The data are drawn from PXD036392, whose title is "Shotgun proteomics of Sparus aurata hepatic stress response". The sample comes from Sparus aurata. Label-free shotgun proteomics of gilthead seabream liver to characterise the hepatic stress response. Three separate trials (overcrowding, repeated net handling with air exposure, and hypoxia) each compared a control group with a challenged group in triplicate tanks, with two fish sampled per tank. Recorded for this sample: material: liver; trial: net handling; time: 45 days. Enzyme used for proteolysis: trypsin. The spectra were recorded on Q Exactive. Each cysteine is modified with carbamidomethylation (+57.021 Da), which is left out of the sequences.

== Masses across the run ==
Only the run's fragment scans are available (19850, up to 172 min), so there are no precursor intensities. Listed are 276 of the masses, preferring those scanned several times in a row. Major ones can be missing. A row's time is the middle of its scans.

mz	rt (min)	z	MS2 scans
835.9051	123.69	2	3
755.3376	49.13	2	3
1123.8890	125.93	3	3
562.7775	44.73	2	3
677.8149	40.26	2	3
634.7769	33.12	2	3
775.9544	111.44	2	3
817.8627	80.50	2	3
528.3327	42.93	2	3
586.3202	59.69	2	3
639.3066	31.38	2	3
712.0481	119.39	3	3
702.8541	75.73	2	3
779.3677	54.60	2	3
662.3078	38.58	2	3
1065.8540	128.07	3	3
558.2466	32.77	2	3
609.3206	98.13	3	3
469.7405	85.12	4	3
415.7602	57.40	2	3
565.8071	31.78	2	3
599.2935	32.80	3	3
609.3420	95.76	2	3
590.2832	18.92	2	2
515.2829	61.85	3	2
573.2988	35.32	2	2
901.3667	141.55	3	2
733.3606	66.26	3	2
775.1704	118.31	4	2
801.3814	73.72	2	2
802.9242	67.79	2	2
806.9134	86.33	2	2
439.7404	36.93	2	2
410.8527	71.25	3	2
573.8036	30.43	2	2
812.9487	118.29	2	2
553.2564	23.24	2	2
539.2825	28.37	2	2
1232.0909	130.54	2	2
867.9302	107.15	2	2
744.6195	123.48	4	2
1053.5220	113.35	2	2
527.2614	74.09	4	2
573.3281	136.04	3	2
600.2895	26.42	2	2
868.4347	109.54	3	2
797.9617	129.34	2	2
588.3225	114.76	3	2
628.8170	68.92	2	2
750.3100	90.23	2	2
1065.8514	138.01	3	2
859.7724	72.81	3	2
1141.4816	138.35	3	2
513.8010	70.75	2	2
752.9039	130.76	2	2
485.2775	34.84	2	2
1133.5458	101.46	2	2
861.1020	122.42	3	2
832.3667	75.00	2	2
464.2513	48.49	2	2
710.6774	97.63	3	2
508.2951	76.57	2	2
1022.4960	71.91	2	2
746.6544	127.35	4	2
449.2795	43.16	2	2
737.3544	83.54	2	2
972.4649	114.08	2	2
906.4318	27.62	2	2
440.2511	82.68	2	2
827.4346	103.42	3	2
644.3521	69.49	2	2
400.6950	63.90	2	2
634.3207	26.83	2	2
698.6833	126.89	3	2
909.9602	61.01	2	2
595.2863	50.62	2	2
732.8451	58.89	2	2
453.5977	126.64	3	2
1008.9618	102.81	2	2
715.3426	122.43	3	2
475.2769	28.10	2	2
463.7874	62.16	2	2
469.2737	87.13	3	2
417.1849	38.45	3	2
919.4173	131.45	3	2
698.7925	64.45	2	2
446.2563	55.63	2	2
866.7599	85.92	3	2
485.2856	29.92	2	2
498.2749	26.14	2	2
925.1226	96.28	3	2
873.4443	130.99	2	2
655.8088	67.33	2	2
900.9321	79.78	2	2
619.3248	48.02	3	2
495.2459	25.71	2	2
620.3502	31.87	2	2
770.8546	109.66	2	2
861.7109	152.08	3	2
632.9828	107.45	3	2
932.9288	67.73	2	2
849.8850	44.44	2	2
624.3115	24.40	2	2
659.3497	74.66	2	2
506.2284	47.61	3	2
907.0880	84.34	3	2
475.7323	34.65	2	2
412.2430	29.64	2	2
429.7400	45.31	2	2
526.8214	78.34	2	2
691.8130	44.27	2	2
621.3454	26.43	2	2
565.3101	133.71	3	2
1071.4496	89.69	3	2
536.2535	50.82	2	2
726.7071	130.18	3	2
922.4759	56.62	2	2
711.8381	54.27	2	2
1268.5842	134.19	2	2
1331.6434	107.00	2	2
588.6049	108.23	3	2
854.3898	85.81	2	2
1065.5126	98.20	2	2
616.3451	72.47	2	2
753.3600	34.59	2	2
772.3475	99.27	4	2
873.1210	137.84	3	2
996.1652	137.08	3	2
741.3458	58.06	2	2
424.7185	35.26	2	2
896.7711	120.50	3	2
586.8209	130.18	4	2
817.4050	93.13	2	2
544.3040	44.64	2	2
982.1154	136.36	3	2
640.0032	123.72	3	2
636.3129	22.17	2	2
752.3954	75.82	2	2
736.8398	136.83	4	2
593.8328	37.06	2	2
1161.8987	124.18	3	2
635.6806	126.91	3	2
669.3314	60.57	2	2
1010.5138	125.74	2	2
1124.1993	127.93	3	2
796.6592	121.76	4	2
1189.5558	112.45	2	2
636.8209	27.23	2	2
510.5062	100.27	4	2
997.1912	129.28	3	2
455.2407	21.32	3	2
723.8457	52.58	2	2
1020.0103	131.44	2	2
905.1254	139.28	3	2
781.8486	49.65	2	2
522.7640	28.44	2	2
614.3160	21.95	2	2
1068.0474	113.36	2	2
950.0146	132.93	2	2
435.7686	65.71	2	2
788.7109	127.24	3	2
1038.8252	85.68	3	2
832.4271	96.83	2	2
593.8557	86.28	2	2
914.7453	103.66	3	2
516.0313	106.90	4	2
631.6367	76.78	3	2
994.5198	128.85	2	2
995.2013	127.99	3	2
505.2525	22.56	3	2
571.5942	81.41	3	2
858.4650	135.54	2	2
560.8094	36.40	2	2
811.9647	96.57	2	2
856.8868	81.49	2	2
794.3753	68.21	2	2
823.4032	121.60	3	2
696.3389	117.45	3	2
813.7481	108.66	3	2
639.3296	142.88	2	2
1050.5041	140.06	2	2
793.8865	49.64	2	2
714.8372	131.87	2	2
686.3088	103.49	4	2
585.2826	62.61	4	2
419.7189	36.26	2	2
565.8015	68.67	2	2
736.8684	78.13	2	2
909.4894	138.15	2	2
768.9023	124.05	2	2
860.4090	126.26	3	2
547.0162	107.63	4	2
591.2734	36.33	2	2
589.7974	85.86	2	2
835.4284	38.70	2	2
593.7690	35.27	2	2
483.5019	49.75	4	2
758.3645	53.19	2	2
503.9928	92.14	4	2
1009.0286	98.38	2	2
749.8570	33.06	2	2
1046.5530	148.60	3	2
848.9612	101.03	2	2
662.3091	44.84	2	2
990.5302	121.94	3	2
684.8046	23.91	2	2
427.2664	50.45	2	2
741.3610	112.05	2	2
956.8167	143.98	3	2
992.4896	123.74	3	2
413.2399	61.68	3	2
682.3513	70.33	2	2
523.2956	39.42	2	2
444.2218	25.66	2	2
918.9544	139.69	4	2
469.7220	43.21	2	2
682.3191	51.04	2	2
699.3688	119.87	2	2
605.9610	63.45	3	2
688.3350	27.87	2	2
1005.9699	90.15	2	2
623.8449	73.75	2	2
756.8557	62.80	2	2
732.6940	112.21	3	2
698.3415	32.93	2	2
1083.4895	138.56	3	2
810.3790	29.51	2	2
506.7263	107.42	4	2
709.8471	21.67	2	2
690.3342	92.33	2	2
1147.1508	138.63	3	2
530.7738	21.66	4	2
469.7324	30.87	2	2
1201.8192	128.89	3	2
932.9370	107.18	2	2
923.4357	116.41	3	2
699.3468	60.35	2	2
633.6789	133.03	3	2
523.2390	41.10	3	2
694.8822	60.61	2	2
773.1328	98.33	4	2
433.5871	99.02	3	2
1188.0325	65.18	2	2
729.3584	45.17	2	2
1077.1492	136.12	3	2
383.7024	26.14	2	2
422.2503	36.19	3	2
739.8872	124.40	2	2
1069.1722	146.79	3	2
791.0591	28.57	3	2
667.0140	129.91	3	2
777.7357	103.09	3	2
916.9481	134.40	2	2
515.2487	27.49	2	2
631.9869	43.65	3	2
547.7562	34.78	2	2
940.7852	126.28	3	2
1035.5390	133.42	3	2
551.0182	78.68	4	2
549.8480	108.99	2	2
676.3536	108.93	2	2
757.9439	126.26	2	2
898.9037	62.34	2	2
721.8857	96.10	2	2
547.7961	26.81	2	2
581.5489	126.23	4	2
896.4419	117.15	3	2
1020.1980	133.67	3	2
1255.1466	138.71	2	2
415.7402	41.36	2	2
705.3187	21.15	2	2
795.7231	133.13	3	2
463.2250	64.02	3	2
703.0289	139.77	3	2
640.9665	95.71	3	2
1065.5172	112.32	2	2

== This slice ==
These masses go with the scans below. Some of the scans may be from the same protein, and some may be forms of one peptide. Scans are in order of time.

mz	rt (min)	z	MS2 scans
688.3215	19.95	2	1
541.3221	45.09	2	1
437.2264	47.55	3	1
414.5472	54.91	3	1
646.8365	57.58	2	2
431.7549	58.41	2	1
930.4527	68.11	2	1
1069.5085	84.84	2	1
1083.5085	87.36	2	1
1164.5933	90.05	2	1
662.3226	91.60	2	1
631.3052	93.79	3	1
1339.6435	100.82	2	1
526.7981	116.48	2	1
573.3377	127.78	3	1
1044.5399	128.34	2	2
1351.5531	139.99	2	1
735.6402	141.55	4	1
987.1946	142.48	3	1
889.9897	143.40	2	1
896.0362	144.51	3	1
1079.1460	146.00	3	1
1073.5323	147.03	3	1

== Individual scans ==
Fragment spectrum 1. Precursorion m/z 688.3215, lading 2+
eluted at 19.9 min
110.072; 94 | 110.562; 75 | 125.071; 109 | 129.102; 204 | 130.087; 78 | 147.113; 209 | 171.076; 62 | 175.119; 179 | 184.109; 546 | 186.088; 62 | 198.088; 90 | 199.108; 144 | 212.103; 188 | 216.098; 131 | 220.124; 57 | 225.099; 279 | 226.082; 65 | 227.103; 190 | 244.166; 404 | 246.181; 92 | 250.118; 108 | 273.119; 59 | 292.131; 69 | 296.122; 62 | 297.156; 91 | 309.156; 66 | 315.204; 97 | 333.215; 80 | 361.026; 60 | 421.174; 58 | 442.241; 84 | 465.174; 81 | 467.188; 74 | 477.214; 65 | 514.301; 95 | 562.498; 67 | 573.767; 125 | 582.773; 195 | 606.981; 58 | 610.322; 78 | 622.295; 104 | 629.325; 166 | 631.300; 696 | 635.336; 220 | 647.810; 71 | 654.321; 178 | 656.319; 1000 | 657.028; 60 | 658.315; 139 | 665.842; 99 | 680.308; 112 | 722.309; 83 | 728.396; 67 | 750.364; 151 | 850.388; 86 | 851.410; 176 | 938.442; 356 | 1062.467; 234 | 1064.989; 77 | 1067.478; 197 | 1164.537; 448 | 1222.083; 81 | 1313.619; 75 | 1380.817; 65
Ion assignments: 147.113 -> y1 | 246.181 -> y2 | 333.215 -> y3 | 635.336 -> y7 | 750.364 -> y8 | 851.410 -> y9 | 938.442 -> y10 | 1067.478 -> y11 | 1164.537 -> y12 | 582.773 -> y12 2+ | 631.300 -> y13 2+ | 212.103 -> b2 | 309.156 -> b3 | 129.102 -> y1-H2O | 130.087 -> y1-NH3 | 315.204 -> y3-H2O | 573.767 -> y12-H2O 2+ | 622.295 -> y13-H2O 2+ | 292.131 -> b3-NH3 | 421.174 -> b4-NH3 | 184.109 -> a2 | 198.088 -> int GSA-H2O | 199.108 -> int PE-CO | 216.098 -> int GSA | 227.103 -> int PE
Matches:
1. NPPESTDSGSASVK [99%]
Source protein: Eukaryotic translation initiation factor 5 (EIF5, A0A671WIA6)

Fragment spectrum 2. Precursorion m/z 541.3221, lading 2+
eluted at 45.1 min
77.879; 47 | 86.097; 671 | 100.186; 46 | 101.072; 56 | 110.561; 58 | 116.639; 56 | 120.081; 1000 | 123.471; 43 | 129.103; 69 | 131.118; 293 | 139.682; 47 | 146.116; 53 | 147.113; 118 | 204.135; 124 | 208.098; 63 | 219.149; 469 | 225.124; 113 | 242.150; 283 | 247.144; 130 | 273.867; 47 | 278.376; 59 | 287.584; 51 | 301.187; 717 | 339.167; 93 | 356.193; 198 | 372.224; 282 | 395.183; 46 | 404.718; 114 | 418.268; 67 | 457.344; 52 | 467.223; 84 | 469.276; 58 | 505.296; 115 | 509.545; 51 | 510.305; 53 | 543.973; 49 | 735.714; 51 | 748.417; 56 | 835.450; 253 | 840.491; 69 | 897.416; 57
Ion assignments: 147.113 -> y1 | 204.135 -> y2 | 301.187 -> y3 | 372.224 -> y4 | 840.491 -> y8 | 242.150 -> b2 | 356.193 -> b3 | 469.276 -> b4 | 129.103 -> y1-H2O | 225.124 -> b2-NH3 | 339.167 -> b3-NH3 | 86.097 -> imm(L/I) | 101.072 -> imm(Q)
Matches:
1. LQNLQIAPGK [99%]
Source protein: Sterol carrier protein 2 (SCP2, A0A671V0N2)
Looks chimeric with: VFSGSVSTGLK, charge 2, m/z 541.30; its peaks: 247.144 -> b2 | 418.268 -> y4 | 505.296 -> y5 | 748.417 -> y8 | 835.450 -> y9

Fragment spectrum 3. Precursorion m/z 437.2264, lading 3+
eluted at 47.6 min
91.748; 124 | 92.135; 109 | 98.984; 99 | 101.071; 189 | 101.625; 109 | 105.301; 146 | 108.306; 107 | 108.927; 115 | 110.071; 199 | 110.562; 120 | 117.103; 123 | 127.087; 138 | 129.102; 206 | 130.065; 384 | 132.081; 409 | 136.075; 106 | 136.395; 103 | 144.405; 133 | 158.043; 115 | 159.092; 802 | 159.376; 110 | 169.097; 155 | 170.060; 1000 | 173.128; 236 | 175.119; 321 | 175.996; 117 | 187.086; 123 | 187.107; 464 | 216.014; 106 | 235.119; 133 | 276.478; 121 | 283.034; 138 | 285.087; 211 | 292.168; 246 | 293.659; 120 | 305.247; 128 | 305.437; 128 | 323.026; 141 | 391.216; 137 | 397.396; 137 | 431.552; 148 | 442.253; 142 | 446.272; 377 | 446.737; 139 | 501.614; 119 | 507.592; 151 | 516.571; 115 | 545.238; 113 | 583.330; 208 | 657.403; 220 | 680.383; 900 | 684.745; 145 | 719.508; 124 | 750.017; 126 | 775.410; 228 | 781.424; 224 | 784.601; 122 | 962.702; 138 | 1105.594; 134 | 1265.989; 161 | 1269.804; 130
Ion assignments: 175.119 -> y1 | 446.272 -> y4 | 583.330 -> y5 | 292.168 -> y5 2+ | 680.383 -> y6 | 781.424 -> y7 | 391.216 -> y7 2+ | 446.737 -> y8-NH3 2+ | 431.552 -> parent-NH3 3+ | 101.071 -> imm(Q) | 110.071 -> imm(H) | 159.092 -> imm(W)
Matches:
1. WDVQTPHGTIR [99%]
Source protein: Dimethylglycine dehydrogenase, mitochondrial (DMGDH, A0A671VKX2)

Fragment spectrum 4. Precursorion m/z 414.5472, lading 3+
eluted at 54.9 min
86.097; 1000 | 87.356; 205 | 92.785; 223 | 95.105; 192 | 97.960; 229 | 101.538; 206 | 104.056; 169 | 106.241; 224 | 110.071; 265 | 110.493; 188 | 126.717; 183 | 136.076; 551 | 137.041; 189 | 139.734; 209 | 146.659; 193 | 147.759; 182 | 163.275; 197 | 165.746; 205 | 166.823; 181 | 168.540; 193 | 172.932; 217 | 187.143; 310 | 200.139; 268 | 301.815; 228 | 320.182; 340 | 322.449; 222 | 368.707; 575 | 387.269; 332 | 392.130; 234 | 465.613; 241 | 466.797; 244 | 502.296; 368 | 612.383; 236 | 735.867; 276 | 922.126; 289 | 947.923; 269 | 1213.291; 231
Ion assignments: 387.269 -> y3 | 502.296 -> y4 | 320.182 -> y5 2+ | 368.707 -> y6 2+ | 200.139 -> a2 | 86.097 -> imm(L/I) | 110.071 -> imm(H) | 136.076 -> imm(Y)
Matches:
1. NLDYPHDVLR [90%]
Source protein: N-acylethanolamine-hydrolyzing acid amidase (LOC115582598, A0A671X4U9)

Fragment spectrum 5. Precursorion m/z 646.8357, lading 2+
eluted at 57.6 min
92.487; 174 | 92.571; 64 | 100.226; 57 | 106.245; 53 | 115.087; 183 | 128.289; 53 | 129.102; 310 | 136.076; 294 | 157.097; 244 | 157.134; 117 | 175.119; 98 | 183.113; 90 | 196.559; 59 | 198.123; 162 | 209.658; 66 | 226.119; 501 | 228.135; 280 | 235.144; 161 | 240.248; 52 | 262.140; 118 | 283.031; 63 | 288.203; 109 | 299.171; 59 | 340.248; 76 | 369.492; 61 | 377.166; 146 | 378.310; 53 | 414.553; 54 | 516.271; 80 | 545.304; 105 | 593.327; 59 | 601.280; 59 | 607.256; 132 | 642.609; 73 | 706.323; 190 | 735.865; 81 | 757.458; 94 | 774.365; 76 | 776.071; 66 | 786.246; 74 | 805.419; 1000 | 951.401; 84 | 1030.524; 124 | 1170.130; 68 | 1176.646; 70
Ion assignments: 175.119 -> y1 | 288.203 -> y2 | 545.304 -> y5 | 805.419 -> y7 | 1030.524 -> y9 | 235.144 -> a2 | 136.076 -> imm(Y)
Matches:
1. YVPQPYAGEIR [99%]
Source protein: N-acylethanolamine-hydrolyzing acid amidase (LOC115582598, A0A671X4U9)

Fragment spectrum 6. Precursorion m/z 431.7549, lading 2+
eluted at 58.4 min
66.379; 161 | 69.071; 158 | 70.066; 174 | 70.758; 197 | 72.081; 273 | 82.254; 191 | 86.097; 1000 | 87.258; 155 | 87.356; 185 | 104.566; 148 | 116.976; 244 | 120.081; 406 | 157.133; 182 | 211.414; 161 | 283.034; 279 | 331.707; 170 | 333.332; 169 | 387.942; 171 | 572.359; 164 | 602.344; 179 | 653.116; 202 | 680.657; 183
Ion assignments: 602.344 -> b5 | 72.081 -> imm(V) | 86.097 -> imm(L/I) | 120.081 -> imm(F)
Matches:
1. IFEVINK [60%]
Source protein: Tc1-like transposase DDE domain-containing protein (A0A671W652), if the peptide is right

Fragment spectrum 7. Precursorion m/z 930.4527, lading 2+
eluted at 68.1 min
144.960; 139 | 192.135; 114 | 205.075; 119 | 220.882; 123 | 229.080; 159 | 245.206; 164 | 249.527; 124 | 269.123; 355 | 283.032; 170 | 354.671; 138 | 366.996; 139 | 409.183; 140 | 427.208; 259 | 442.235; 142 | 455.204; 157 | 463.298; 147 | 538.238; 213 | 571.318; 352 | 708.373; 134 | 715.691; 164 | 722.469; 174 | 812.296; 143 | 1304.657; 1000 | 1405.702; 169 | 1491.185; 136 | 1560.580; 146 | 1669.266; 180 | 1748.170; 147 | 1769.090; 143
Ion assignments: 1405.702 -> y12 | 269.123 -> b3 | 455.204 -> b4 | 427.208 -> a4
Matches:
1. NGPWITNPANMADFRR [60%]
Source protein: Protein TOPAZ1 (topaz1, A0A671UJS6), if the peptide is right

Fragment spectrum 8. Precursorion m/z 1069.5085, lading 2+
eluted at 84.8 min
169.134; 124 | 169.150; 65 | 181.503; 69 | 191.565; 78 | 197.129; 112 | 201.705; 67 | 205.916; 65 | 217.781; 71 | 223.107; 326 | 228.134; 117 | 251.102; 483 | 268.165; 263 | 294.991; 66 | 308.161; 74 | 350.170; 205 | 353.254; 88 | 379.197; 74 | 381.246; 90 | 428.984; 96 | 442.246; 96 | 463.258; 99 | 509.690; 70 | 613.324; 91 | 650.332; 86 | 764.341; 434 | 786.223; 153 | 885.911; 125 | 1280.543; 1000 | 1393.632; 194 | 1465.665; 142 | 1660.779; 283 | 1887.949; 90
Ion assignments: 764.341 -> y7 | 1280.543 -> y12 | 1393.632 -> y13 | 1660.779 -> y16 | 251.102 -> b2 | 350.170 -> b3 | 885.911 -> y17-H2O 2+ | 223.107 -> a2 | 169.134 -> int PV-CO | 197.129 -> int PV | 228.134 -> int VQ | 268.165 -> int PVA | 381.246 -> int PVAL
Matches:
1. SYVQPVALPTSCAPAGTMCK [90%]
Source protein: a variant or close relative of trypsin (LOC115566653, A0A671WLF8)

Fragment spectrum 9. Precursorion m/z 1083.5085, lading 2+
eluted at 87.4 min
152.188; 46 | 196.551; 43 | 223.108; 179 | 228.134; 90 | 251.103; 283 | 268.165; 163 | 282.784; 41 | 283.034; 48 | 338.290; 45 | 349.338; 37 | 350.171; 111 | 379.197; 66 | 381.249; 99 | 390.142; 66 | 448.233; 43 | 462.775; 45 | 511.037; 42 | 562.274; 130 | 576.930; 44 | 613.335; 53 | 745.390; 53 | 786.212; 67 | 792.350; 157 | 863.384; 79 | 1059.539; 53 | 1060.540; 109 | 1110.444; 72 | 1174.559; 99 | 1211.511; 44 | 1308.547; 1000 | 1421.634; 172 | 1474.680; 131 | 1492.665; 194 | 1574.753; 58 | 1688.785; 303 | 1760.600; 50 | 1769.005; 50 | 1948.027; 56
Ion assignments: 792.350 -> y7 | 863.384 -> y8 | 1110.444 -> y10 | 1308.547 -> y12 | 1421.634 -> y13 | 1492.665 -> y14 | 1688.785 -> y16 | 251.103 -> b2 | 350.171 -> b3 | 745.390 -> b7 | 223.108 -> a2 | 228.134 -> int VQ | 268.165 -> int PVA | 381.249 -> int PVAL
Matches:
1. SYVQPVALPTSCAPAGTMCR [99%]
Source protein: trypsin (LOC115566653, A0A671WLF8)

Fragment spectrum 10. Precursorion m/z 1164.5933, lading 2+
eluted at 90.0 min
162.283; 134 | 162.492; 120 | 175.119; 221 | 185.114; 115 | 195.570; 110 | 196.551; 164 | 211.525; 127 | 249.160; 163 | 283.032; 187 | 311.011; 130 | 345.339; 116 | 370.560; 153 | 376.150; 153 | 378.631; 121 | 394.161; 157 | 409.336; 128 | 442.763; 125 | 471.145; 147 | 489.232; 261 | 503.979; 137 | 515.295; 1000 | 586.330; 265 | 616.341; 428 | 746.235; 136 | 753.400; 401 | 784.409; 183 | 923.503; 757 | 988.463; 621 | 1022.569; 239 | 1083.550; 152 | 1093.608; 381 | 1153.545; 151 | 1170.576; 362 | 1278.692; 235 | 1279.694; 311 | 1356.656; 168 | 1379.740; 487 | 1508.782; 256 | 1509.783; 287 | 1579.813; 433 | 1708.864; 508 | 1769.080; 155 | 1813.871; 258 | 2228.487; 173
Ion assignments: 175.119 -> y1 | 515.295 -> y5 | 616.341 -> y6 | 753.400 -> y7 | 923.503 -> y9 | 1022.569 -> y10 | 1093.608 -> y11 | 1278.692 -> y13 | 1379.740 -> y14 | 1508.782 -> y15 | 1579.813 -> y16 | 1708.864 -> y17 | 489.232 -> b4-H2O | 249.160 -> a2 | 376.150 -> int YET-H2O | 394.161 -> int YET | 1279.694 -> y13 13C | 1509.783 -> y15 13C
Matches:
1. LYETLEAETGQAVGLHTPGSVR [99%]
Source protein: Dimethylglycine dehydrogenase, mitochondrial (DMGDH, A0A671VKX2)

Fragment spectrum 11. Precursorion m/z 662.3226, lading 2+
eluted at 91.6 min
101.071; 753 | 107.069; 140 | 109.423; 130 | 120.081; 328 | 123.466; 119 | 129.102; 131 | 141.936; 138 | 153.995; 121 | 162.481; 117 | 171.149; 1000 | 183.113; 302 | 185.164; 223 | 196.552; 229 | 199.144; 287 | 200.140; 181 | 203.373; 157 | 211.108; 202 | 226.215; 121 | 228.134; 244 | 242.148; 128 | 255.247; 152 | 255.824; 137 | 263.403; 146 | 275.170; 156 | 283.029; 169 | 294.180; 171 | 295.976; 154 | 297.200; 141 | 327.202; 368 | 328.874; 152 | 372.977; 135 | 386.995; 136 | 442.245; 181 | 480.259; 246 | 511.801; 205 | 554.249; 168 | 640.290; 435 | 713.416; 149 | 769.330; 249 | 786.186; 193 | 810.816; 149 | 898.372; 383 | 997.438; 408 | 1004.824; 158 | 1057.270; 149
Ion assignments: 294.180 -> y2 | 480.259 -> y3 | 640.290 -> y4 | 769.330 -> y5 | 898.372 -> y6 | 997.438 -> y7 | 199.144 -> b2 | 327.202 -> b3 | 129.102 -> y1-H2O | 554.249 -> y8-H2O 2+ | 171.149 -> a2 | 101.071 -> imm(Q) | 120.081 -> imm(F)
Matches:
1. VVQVEECWFK [99%]
Source protein: Agmatinase (putative) (AGMAT, A0A671TGI2)

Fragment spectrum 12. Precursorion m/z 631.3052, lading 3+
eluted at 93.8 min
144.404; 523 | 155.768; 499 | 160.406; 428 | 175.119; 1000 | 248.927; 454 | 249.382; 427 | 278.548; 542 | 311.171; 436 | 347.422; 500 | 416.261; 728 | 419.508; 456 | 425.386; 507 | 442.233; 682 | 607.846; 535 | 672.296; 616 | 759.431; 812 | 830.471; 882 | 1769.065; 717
Ion assignments: 175.119 -> y1 | 416.261 -> y4 | 759.431 -> y7 | 830.471 -> y8 | 672.296 -> b6 | 311.171 -> b3-H2O
Matches:
1. VTQNNDMCVAETLVAAR [90%]
Source protein: Selenoprotein J (A0A671UJ02)

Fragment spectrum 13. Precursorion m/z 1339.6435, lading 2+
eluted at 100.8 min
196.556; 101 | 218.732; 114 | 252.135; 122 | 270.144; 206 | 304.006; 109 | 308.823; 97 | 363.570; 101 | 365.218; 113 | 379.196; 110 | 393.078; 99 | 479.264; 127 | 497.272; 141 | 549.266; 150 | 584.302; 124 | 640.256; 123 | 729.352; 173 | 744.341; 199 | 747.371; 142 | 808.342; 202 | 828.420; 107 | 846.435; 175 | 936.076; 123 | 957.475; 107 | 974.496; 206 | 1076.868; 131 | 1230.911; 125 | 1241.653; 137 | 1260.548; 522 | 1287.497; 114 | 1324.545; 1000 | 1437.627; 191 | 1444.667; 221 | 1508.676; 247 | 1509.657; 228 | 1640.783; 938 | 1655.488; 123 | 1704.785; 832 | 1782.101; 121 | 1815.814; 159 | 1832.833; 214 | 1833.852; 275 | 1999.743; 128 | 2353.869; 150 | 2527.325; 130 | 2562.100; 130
Ion assignments: 640.256 -> y5 | 808.342 -> y7 | 1324.545 -> y12 | 1437.627 -> y13 | 1508.676 -> y14 | 1704.785 -> y16 | 1832.833 -> y17 | 270.144 -> b3 | 497.272 -> b5 | 584.302 -> b6 | 747.371 -> b7 | 846.435 -> b8 | 974.496 -> b9 | 1241.653 -> b12 | 744.341 -> y7-CH4SO | 1260.548 -> y12-CH4SO | 1444.667 -> y14-CH4SO | 1640.783 -> y16-CH4SO | 1815.814 -> y17-NH3 | 252.135 -> b3-H2O | 365.218 -> b4-H2O | 479.264 -> b5-H2O | 729.352 -> b7-H2O | 828.420 -> b8-H2O | 957.475 -> b9-NH3 | 1833.852 -> y17 13C
Matches:
1. PATLNSYVQPVALPTSCAPAGTM(+15.99)CR [90%]
Source protein: trypsin (LOC115566653, A0A671WLF8)

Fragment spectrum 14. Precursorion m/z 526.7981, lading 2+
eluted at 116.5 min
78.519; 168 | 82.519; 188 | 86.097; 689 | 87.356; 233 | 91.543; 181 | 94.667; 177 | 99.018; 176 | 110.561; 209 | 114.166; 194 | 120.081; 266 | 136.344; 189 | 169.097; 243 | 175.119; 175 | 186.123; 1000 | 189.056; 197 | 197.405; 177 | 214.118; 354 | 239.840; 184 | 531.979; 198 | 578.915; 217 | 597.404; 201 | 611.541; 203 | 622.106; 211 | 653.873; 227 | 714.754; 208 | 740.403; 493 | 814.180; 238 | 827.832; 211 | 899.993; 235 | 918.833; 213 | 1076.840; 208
Ion assignments: 175.119 -> y1 | 740.403 -> y6 | 214.118 -> b2 | 186.123 -> a2 | 86.097 -> imm(L/I) | 120.081 -> imm(F)
Matches:
1. NVVSAFLFR [90%]
Source protein: N-acylethanolamine-hydrolyzing acid amidase (LOC115582598, A0A671X4U9)

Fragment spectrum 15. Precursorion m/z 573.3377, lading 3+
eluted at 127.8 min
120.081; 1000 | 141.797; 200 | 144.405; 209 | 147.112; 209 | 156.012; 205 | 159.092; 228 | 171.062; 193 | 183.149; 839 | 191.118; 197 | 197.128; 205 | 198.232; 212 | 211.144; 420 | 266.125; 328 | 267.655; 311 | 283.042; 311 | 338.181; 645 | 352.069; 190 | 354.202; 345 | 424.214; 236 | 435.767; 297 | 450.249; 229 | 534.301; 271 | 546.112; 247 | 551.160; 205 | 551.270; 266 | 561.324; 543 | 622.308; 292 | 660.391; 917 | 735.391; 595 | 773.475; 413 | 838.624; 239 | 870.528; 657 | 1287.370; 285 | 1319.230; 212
Ion assignments: 147.112 -> y1 | 561.324 -> y5 | 660.391 -> y6 | 773.475 -> y7 | 870.528 -> y8 | 435.767 -> y8 2+ | 551.270 -> b4 | 622.308 -> b5 | 735.391 -> b6 | 159.092 -> imm(W)
Matches:
1. WVHQALIPIVTALEK [99%]
Source protein: N-acylethanolamine-hydrolyzing acid amidase (LOC115582598, A0A671X4U9)

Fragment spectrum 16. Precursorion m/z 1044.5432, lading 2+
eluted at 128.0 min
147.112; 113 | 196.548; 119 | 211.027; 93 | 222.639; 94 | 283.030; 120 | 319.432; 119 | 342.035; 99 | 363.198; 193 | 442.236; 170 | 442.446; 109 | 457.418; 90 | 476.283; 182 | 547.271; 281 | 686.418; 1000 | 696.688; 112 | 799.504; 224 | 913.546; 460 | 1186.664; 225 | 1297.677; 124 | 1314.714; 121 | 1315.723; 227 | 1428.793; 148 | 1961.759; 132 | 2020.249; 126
Ion assignments: 363.198 -> y3 | 476.283 -> y4 | 686.418 -> y6 | 799.504 -> y7 | 913.546 -> y8 | 1186.664 -> y10 | 1314.714 -> y11
Matches:
1. SSVSGDQLQCLNIPILSTR [90%]
Source protein: a variant or close relative of trypsin (LOC115566653, A0A671WLF8)

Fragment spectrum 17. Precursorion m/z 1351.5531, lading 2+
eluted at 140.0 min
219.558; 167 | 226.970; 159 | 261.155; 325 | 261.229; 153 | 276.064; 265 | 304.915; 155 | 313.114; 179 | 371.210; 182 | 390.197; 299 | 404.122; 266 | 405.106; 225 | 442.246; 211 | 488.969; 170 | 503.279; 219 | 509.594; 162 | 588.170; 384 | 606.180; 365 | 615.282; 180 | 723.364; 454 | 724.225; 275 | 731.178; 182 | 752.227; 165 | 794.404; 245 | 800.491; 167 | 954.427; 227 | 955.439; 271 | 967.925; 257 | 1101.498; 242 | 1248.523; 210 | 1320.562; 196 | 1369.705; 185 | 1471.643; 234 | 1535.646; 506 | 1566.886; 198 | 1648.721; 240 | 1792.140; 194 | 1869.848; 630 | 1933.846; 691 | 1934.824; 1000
Ion assignments: 261.155 -> y3 | 390.197 -> y4 | 503.279 -> y5 | 723.364 -> y7 | 794.404 -> y8 | 954.427 -> y9 | 1101.498 -> y10 | 1248.523 -> y11 | 1535.646 -> y14 | 1648.721 -> y15 | 1933.846 -> y18 | 276.064 -> b2 | 405.106 -> b3 | 606.180 -> b5 | 1471.643 -> y14-CH4SO | 1869.848 -> y18-CH4SO | 588.170 -> b5-H2O | 404.122 -> int CEN | 615.282 -> int PGMITD | 955.439 -> y9 13C
Matches:
1. DCENSYPGMITDAM(+15.99)FCAGYLEGGK [99%]
Source protein: trypsin (LOC115566653, A0A671WLF8)

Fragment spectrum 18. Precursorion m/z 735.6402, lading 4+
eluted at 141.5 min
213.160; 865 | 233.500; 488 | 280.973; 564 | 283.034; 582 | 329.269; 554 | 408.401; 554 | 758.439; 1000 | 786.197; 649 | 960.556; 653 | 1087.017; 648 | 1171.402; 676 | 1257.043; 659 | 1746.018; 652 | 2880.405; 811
Ion assignments: 758.439 -> y7 | 213.160 -> b2
Matches:
1. VLATGCIPLTMGGDHTIAYPILQAVAEK [60%]
Source protein: Agmatinase (putative) (AGMAT, A0A671TGI2), if the peptide is right

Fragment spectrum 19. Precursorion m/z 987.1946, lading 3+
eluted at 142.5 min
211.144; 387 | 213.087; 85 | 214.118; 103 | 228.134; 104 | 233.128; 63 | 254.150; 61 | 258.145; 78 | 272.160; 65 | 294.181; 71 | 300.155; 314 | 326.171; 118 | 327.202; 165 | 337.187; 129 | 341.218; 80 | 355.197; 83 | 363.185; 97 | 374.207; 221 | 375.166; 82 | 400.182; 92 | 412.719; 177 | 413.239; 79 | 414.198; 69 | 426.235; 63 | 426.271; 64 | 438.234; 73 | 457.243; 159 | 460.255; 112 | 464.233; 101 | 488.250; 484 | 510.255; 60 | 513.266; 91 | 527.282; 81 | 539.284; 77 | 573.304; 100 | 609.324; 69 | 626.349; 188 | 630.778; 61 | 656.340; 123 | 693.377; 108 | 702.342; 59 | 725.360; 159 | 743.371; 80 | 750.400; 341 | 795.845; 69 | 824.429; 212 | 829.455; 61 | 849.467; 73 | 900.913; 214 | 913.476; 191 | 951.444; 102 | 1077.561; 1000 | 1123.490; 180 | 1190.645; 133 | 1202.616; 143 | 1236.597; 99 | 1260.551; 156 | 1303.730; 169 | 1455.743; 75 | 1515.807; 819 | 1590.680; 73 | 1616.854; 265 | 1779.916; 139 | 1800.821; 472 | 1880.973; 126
Ion assignments: 693.377 -> y6 | 750.400 -> y7 | 849.467 -> y8 | 1077.561 -> y10 | 539.284 -> y10 2+ | 1190.645 -> y11 | 1303.730 -> y12 | 1515.807 -> y14 | 1616.854 -> y15 | 1779.916 -> y16 | 1880.973 -> y17 | 300.155 -> b3 | 413.239 -> b4 | 527.282 -> b5 | 626.349 -> b6 | 510.255 -> b5-NH3 | 609.324 -> b6-NH3 | 272.160 -> a3 | 211.144 -> int PI | 213.087 -> int PD | 214.118 -> int NV | 228.134 -> int IN | 254.150 -> int VGP | 326.171 -> int PDL | 327.202 -> int INV | 341.218 -> int IIN | 355.197 -> int SGPI | 426.271 -> int INVV
Matches:
1. ADIINVVSGPITYTPDLLPMVGPHQGVR [99%]
Source protein: Dimethylglycine dehydrogenase, mitochondrial (DMGDH, A0A671VKX2)

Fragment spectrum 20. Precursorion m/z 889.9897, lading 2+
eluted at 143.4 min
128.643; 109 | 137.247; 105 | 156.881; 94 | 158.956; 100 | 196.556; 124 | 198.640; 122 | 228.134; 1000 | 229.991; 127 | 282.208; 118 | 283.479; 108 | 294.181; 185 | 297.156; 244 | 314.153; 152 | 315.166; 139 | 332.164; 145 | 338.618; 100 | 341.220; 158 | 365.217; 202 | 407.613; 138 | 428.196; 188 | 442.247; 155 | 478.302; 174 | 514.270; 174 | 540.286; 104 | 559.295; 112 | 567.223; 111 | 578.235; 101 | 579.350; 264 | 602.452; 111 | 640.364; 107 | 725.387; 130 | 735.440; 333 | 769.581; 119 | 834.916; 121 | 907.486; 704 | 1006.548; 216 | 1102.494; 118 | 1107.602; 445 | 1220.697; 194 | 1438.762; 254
Ion assignments: 294.181 -> y2 | 365.217 -> y3 | 478.302 -> y4 | 579.350 -> y5 | 735.440 -> y7 | 907.486 -> y9 | 1006.548 -> y10 | 1107.602 -> y11 | 1220.697 -> y12 | 1438.762 -> y14 | 228.134 -> b2 | 341.220 -> b3 | 559.295 -> b5 | 297.156 -> int NLS-H2O | 314.153 -> int LSM-H2O | 315.166 -> int NLS | 332.164 -> int LSM
Matches:
1. INLSMLTVGDGVTLAFK [99%]
Source protein: Catechol-O-methyltransferase domain containing 1 (COMTD1, A0A671WL19)

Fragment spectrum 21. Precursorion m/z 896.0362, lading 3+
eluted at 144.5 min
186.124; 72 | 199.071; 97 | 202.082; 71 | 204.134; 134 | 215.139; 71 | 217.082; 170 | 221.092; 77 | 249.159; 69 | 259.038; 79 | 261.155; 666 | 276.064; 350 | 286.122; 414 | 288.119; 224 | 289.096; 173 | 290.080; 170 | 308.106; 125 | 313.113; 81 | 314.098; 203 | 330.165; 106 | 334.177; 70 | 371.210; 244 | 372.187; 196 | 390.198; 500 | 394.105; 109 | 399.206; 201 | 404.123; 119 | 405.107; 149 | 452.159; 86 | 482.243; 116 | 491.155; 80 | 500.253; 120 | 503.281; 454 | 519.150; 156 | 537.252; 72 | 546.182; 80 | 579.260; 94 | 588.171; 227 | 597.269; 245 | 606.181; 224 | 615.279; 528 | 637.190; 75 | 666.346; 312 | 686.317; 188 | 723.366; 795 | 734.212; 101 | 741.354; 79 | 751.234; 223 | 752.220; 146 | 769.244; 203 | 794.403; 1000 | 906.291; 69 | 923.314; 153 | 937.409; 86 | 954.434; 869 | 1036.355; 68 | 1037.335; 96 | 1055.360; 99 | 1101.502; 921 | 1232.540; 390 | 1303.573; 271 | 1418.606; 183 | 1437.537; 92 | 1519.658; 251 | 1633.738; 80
Compared with scan 17, this peptide measures about 16.00 Da lighter. The peaks in common include scan 17's b5, y3, y4, y5, y7, y8, y9 and y10. Moved by the same mass: scan 17's y11 to 1232.540, y14 to 1519.658.
Ion assignments: 204.134 -> y2 | 261.155 -> y3 | 390.198 -> y4 | 503.281 -> y5 | 666.346 -> y6 | 723.366 -> y7 | 794.403 -> y8 | 954.434 -> y9 | 1101.502 -> y10 | 1232.540 -> y11 | 1303.573 -> y12 | 1418.606 -> y13 | 1519.658 -> y14 | 276.064 -> b2 | 405.107 -> b3 | 519.150 -> b4 | 606.181 -> b5 | 769.244 -> b6 | 923.314 -> b8 | 186.124 -> y2-H2O | 372.187 -> y4-H2O | 937.409 -> y9-NH3 | 588.171 -> b5-H2O | 751.234 -> b6-H2O | 752.220 -> b6-NH3 | 906.291 -> b8-NH3 | 1036.355 -> b9-H2O | 1037.335 -> b9-NH3 | 1437.537 -> b13-NH3 | 491.155 -> a4 | 199.071 -> int TD-H2O | 202.082 -> int NS | 215.139 -> int IT | 217.082 -> int TD | 221.092 -> int GY | 286.122 -> int PGM | 288.119 -> int TDA | 289.096 -> int CAG | 290.080 -> int CE | 308.106 -> int FC | 330.165 -> int ITD | 334.177 -> int GYL | 399.206 -> int PGMI | 404.123 -> int CEN | 452.159 -> int CAGY | 500.253 -> int PGMIT | 615.279 -> int PGMITD
Matches:
1. DCENSYPGMITDAMFCAGYLEGGK [99%]
Source protein: trypsin (LOC115566653, A0A671WLF8)

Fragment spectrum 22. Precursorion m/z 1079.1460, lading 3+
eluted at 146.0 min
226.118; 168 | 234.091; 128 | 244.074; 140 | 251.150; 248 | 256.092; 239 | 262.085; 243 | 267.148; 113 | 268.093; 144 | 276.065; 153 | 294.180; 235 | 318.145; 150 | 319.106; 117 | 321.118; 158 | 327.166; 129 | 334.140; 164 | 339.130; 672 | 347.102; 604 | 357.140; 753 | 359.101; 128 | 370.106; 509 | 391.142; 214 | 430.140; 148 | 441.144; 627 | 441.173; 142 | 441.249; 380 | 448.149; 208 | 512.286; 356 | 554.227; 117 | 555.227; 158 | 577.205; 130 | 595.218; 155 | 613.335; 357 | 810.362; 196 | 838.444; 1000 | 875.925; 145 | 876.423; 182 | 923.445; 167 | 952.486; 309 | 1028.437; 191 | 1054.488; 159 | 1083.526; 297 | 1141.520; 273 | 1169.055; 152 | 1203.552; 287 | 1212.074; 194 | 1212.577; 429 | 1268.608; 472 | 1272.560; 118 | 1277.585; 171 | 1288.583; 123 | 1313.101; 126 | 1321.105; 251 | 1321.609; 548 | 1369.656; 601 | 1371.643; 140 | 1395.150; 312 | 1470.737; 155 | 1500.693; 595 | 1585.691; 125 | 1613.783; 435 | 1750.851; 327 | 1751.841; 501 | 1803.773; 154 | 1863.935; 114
Ion assignments: 294.180 -> y2 | 441.249 -> y3 | 512.286 -> y4 | 613.335 -> y5 | 838.444 -> y7 | 952.486 -> y8 | 1083.526 -> y9 | 1268.608 -> y11 | 1369.656 -> y12 | 1500.693 -> y13 | 1613.783 -> y14 | 1750.851 -> y15 | 875.925 -> y15 2+ | 1863.935 -> y16 | 1212.074 -> y21 2+ | 1277.585 -> y22 2+ | 1321.105 -> y23 2+ | 347.102 -> b3 | 448.149 -> b4 | 595.218 -> b5 | 1203.552 -> y21-NH3 2+ | 430.140 -> b4-H2O | 577.205 -> b5-H2O | 319.106 -> a3 | 226.118 -> int PQ | 234.091 -> int CT-CO | 244.074 -> int CT-H2O | 251.150 -> int LH | 262.085 -> int CT | 276.065 -> int DC | 327.166 -> int PQT | 876.423 -> y15 2+ 13C | 1212.577 -> y21 2+ 13C | 1321.609 -> y23 2+ 13C | 1751.841 -> y15 13C
Matches:
1. ADCTFSMSDEDLLHLMTGQMNPQTAFFK [99%]
Source protein: Sterol carrier protein 2 (SCP2, A0A671V0N2)

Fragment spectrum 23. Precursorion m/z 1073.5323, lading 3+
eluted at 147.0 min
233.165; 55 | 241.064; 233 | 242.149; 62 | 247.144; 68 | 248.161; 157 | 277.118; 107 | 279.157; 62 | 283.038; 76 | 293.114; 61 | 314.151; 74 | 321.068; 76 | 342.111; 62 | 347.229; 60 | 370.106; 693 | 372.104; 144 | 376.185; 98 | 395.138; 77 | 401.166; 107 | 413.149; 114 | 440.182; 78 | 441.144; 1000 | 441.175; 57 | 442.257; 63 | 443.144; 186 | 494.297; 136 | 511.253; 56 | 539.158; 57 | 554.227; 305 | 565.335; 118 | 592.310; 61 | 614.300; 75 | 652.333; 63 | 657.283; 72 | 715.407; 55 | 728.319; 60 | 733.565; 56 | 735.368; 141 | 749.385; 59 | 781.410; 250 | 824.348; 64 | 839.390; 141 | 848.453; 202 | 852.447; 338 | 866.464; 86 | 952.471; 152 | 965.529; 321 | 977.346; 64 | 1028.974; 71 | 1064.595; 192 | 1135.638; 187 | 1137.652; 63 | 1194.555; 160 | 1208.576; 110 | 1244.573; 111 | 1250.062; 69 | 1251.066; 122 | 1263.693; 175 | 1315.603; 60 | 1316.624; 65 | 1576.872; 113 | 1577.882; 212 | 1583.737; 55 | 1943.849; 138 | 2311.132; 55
Ion assignments: 248.161 -> y2 | 347.229 -> y3 | 494.297 -> y4 | 565.335 -> y5 | 781.410 -> y7 | 852.447 -> y8 | 965.529 -> y9 | 1064.595 -> y10 | 1135.638 -> y11 | 1263.693 -> y13 | 247.144 -> b2 | 376.185 -> b3 | 652.333 -> b5 | 866.464 -> b7 | 735.368 -> b6-H2O | 848.453 -> b7-H2O | 242.149 -> int AAV | 401.166 -> int PTSD | 440.182 -> int FEY
Matches:
1. VFEYLTLLQCCPTSDGAGAAVLASEAFVTK [90%]
Source protein: Sterol carrier protein 2 (SCP2, A0A671V0N2)

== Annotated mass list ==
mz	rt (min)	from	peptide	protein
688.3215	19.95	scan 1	NPPESTDSGSASVK	EIF5
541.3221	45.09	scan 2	LQNLQIAPGK	SCP2
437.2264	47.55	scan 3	WDVQTPHGTIR	DMGDH
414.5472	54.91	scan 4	NLDYPHDVLR	N-acylethanolamine-hydrolyzing acid amidase (A0A671X4U9)
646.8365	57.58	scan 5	YVPQPYAGEIR	N-acylethanolamine-hydrolyzing acid amidase (A0A671X4U9)
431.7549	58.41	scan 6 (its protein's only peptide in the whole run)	IFEVINK (uncertain)	Tc1-like transposase DDE domain-containing protein (A0A671W652), if the peptide is right (rests on one peptide)
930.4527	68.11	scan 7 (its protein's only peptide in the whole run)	NGPWITNPANMADFRR (uncertain)	topaz1, if the peptide is right (rests on one peptide)
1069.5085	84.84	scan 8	SYVQPVALPTSCAPAGTMCK	a variant or close relative of trypsin (A0A671WLF8)
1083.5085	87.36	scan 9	SYVQPVALPTSCAPAGTMCR	trypsin (A0A671WLF8)
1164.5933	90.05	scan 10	LYETLEAETGQAVGLHTPGSVR	DMGDH
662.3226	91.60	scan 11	VVQVEECWFK	AGMAT
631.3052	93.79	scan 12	VTQNNDMCVAETLVAAR	Selenoprotein J (A0A671UJ02)
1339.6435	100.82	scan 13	PATLNSYVQPVALPTSCAPAGTM(+15.99)CR	trypsin (A0A671WLF8)
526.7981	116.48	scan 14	NVVSAFLFR	N-acylethanolamine-hydrolyzing acid amidase (A0A671X4U9)
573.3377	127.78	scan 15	WVHQALIPIVTALEK	N-acylethanolamine-hydrolyzing acid amidase (A0A671X4U9)
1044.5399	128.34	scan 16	SSVSGDQLQCLNIPILSTR	a variant or close relative of trypsin (A0A671WLF8)
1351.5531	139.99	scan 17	DCENSYPGMITDAM(+15.99)FCAGYLEGGK	trypsin (A0A671WLF8)
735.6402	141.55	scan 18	VLATGCIPLTMGGDHTIAYPILQAVAEK (uncertain)	AGMAT, if the peptide is right
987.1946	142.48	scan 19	ADIINVVSGPITYTPDLLPMVGPHQGVR	DMGDH
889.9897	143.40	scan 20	INLSMLTVGDGVTLAFK	COMTD1
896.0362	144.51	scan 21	DCENSYPGMITDAMFCAGYLEGGK	trypsin (A0A671WLF8)
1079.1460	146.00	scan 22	ADCTFSMSDEDLLHLMTGQMNPQTAFFK	SCP2
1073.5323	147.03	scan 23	VFEYLTLLQCCPTSDGAGAAVLASEAFVTK	SCP2

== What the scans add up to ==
- Scans 2, 22 and 23: 3 peptides of Sterol carrier protein 2 (SCP2, A0A671V0N2). These scans cover residues 235-264, 511-538 and 553-562 of its 565 residues.
- Scans 3, 10 and 19: 3 peptides of Dimethylglycine dehydrogenase, mitochondrial (DMGDH, A0A671VKX2). These scans cover residues 120-141, 235-245 and 367-394 of its 870 residues.
- Scans 4, 5, 14 and 15: 4 peptides of N-acylethanolamine-hydrolyzing acid amidase (LOC115582598, A0A671X4U9). These scans cover residues 64-89, 132-141 and 195-203 of its 352 residues.
- Scans 8, 9, 13, 16, 17 and 21: 5 peptides of trypsin (LOC115566653, A0A671WLF8) or of its close relatives.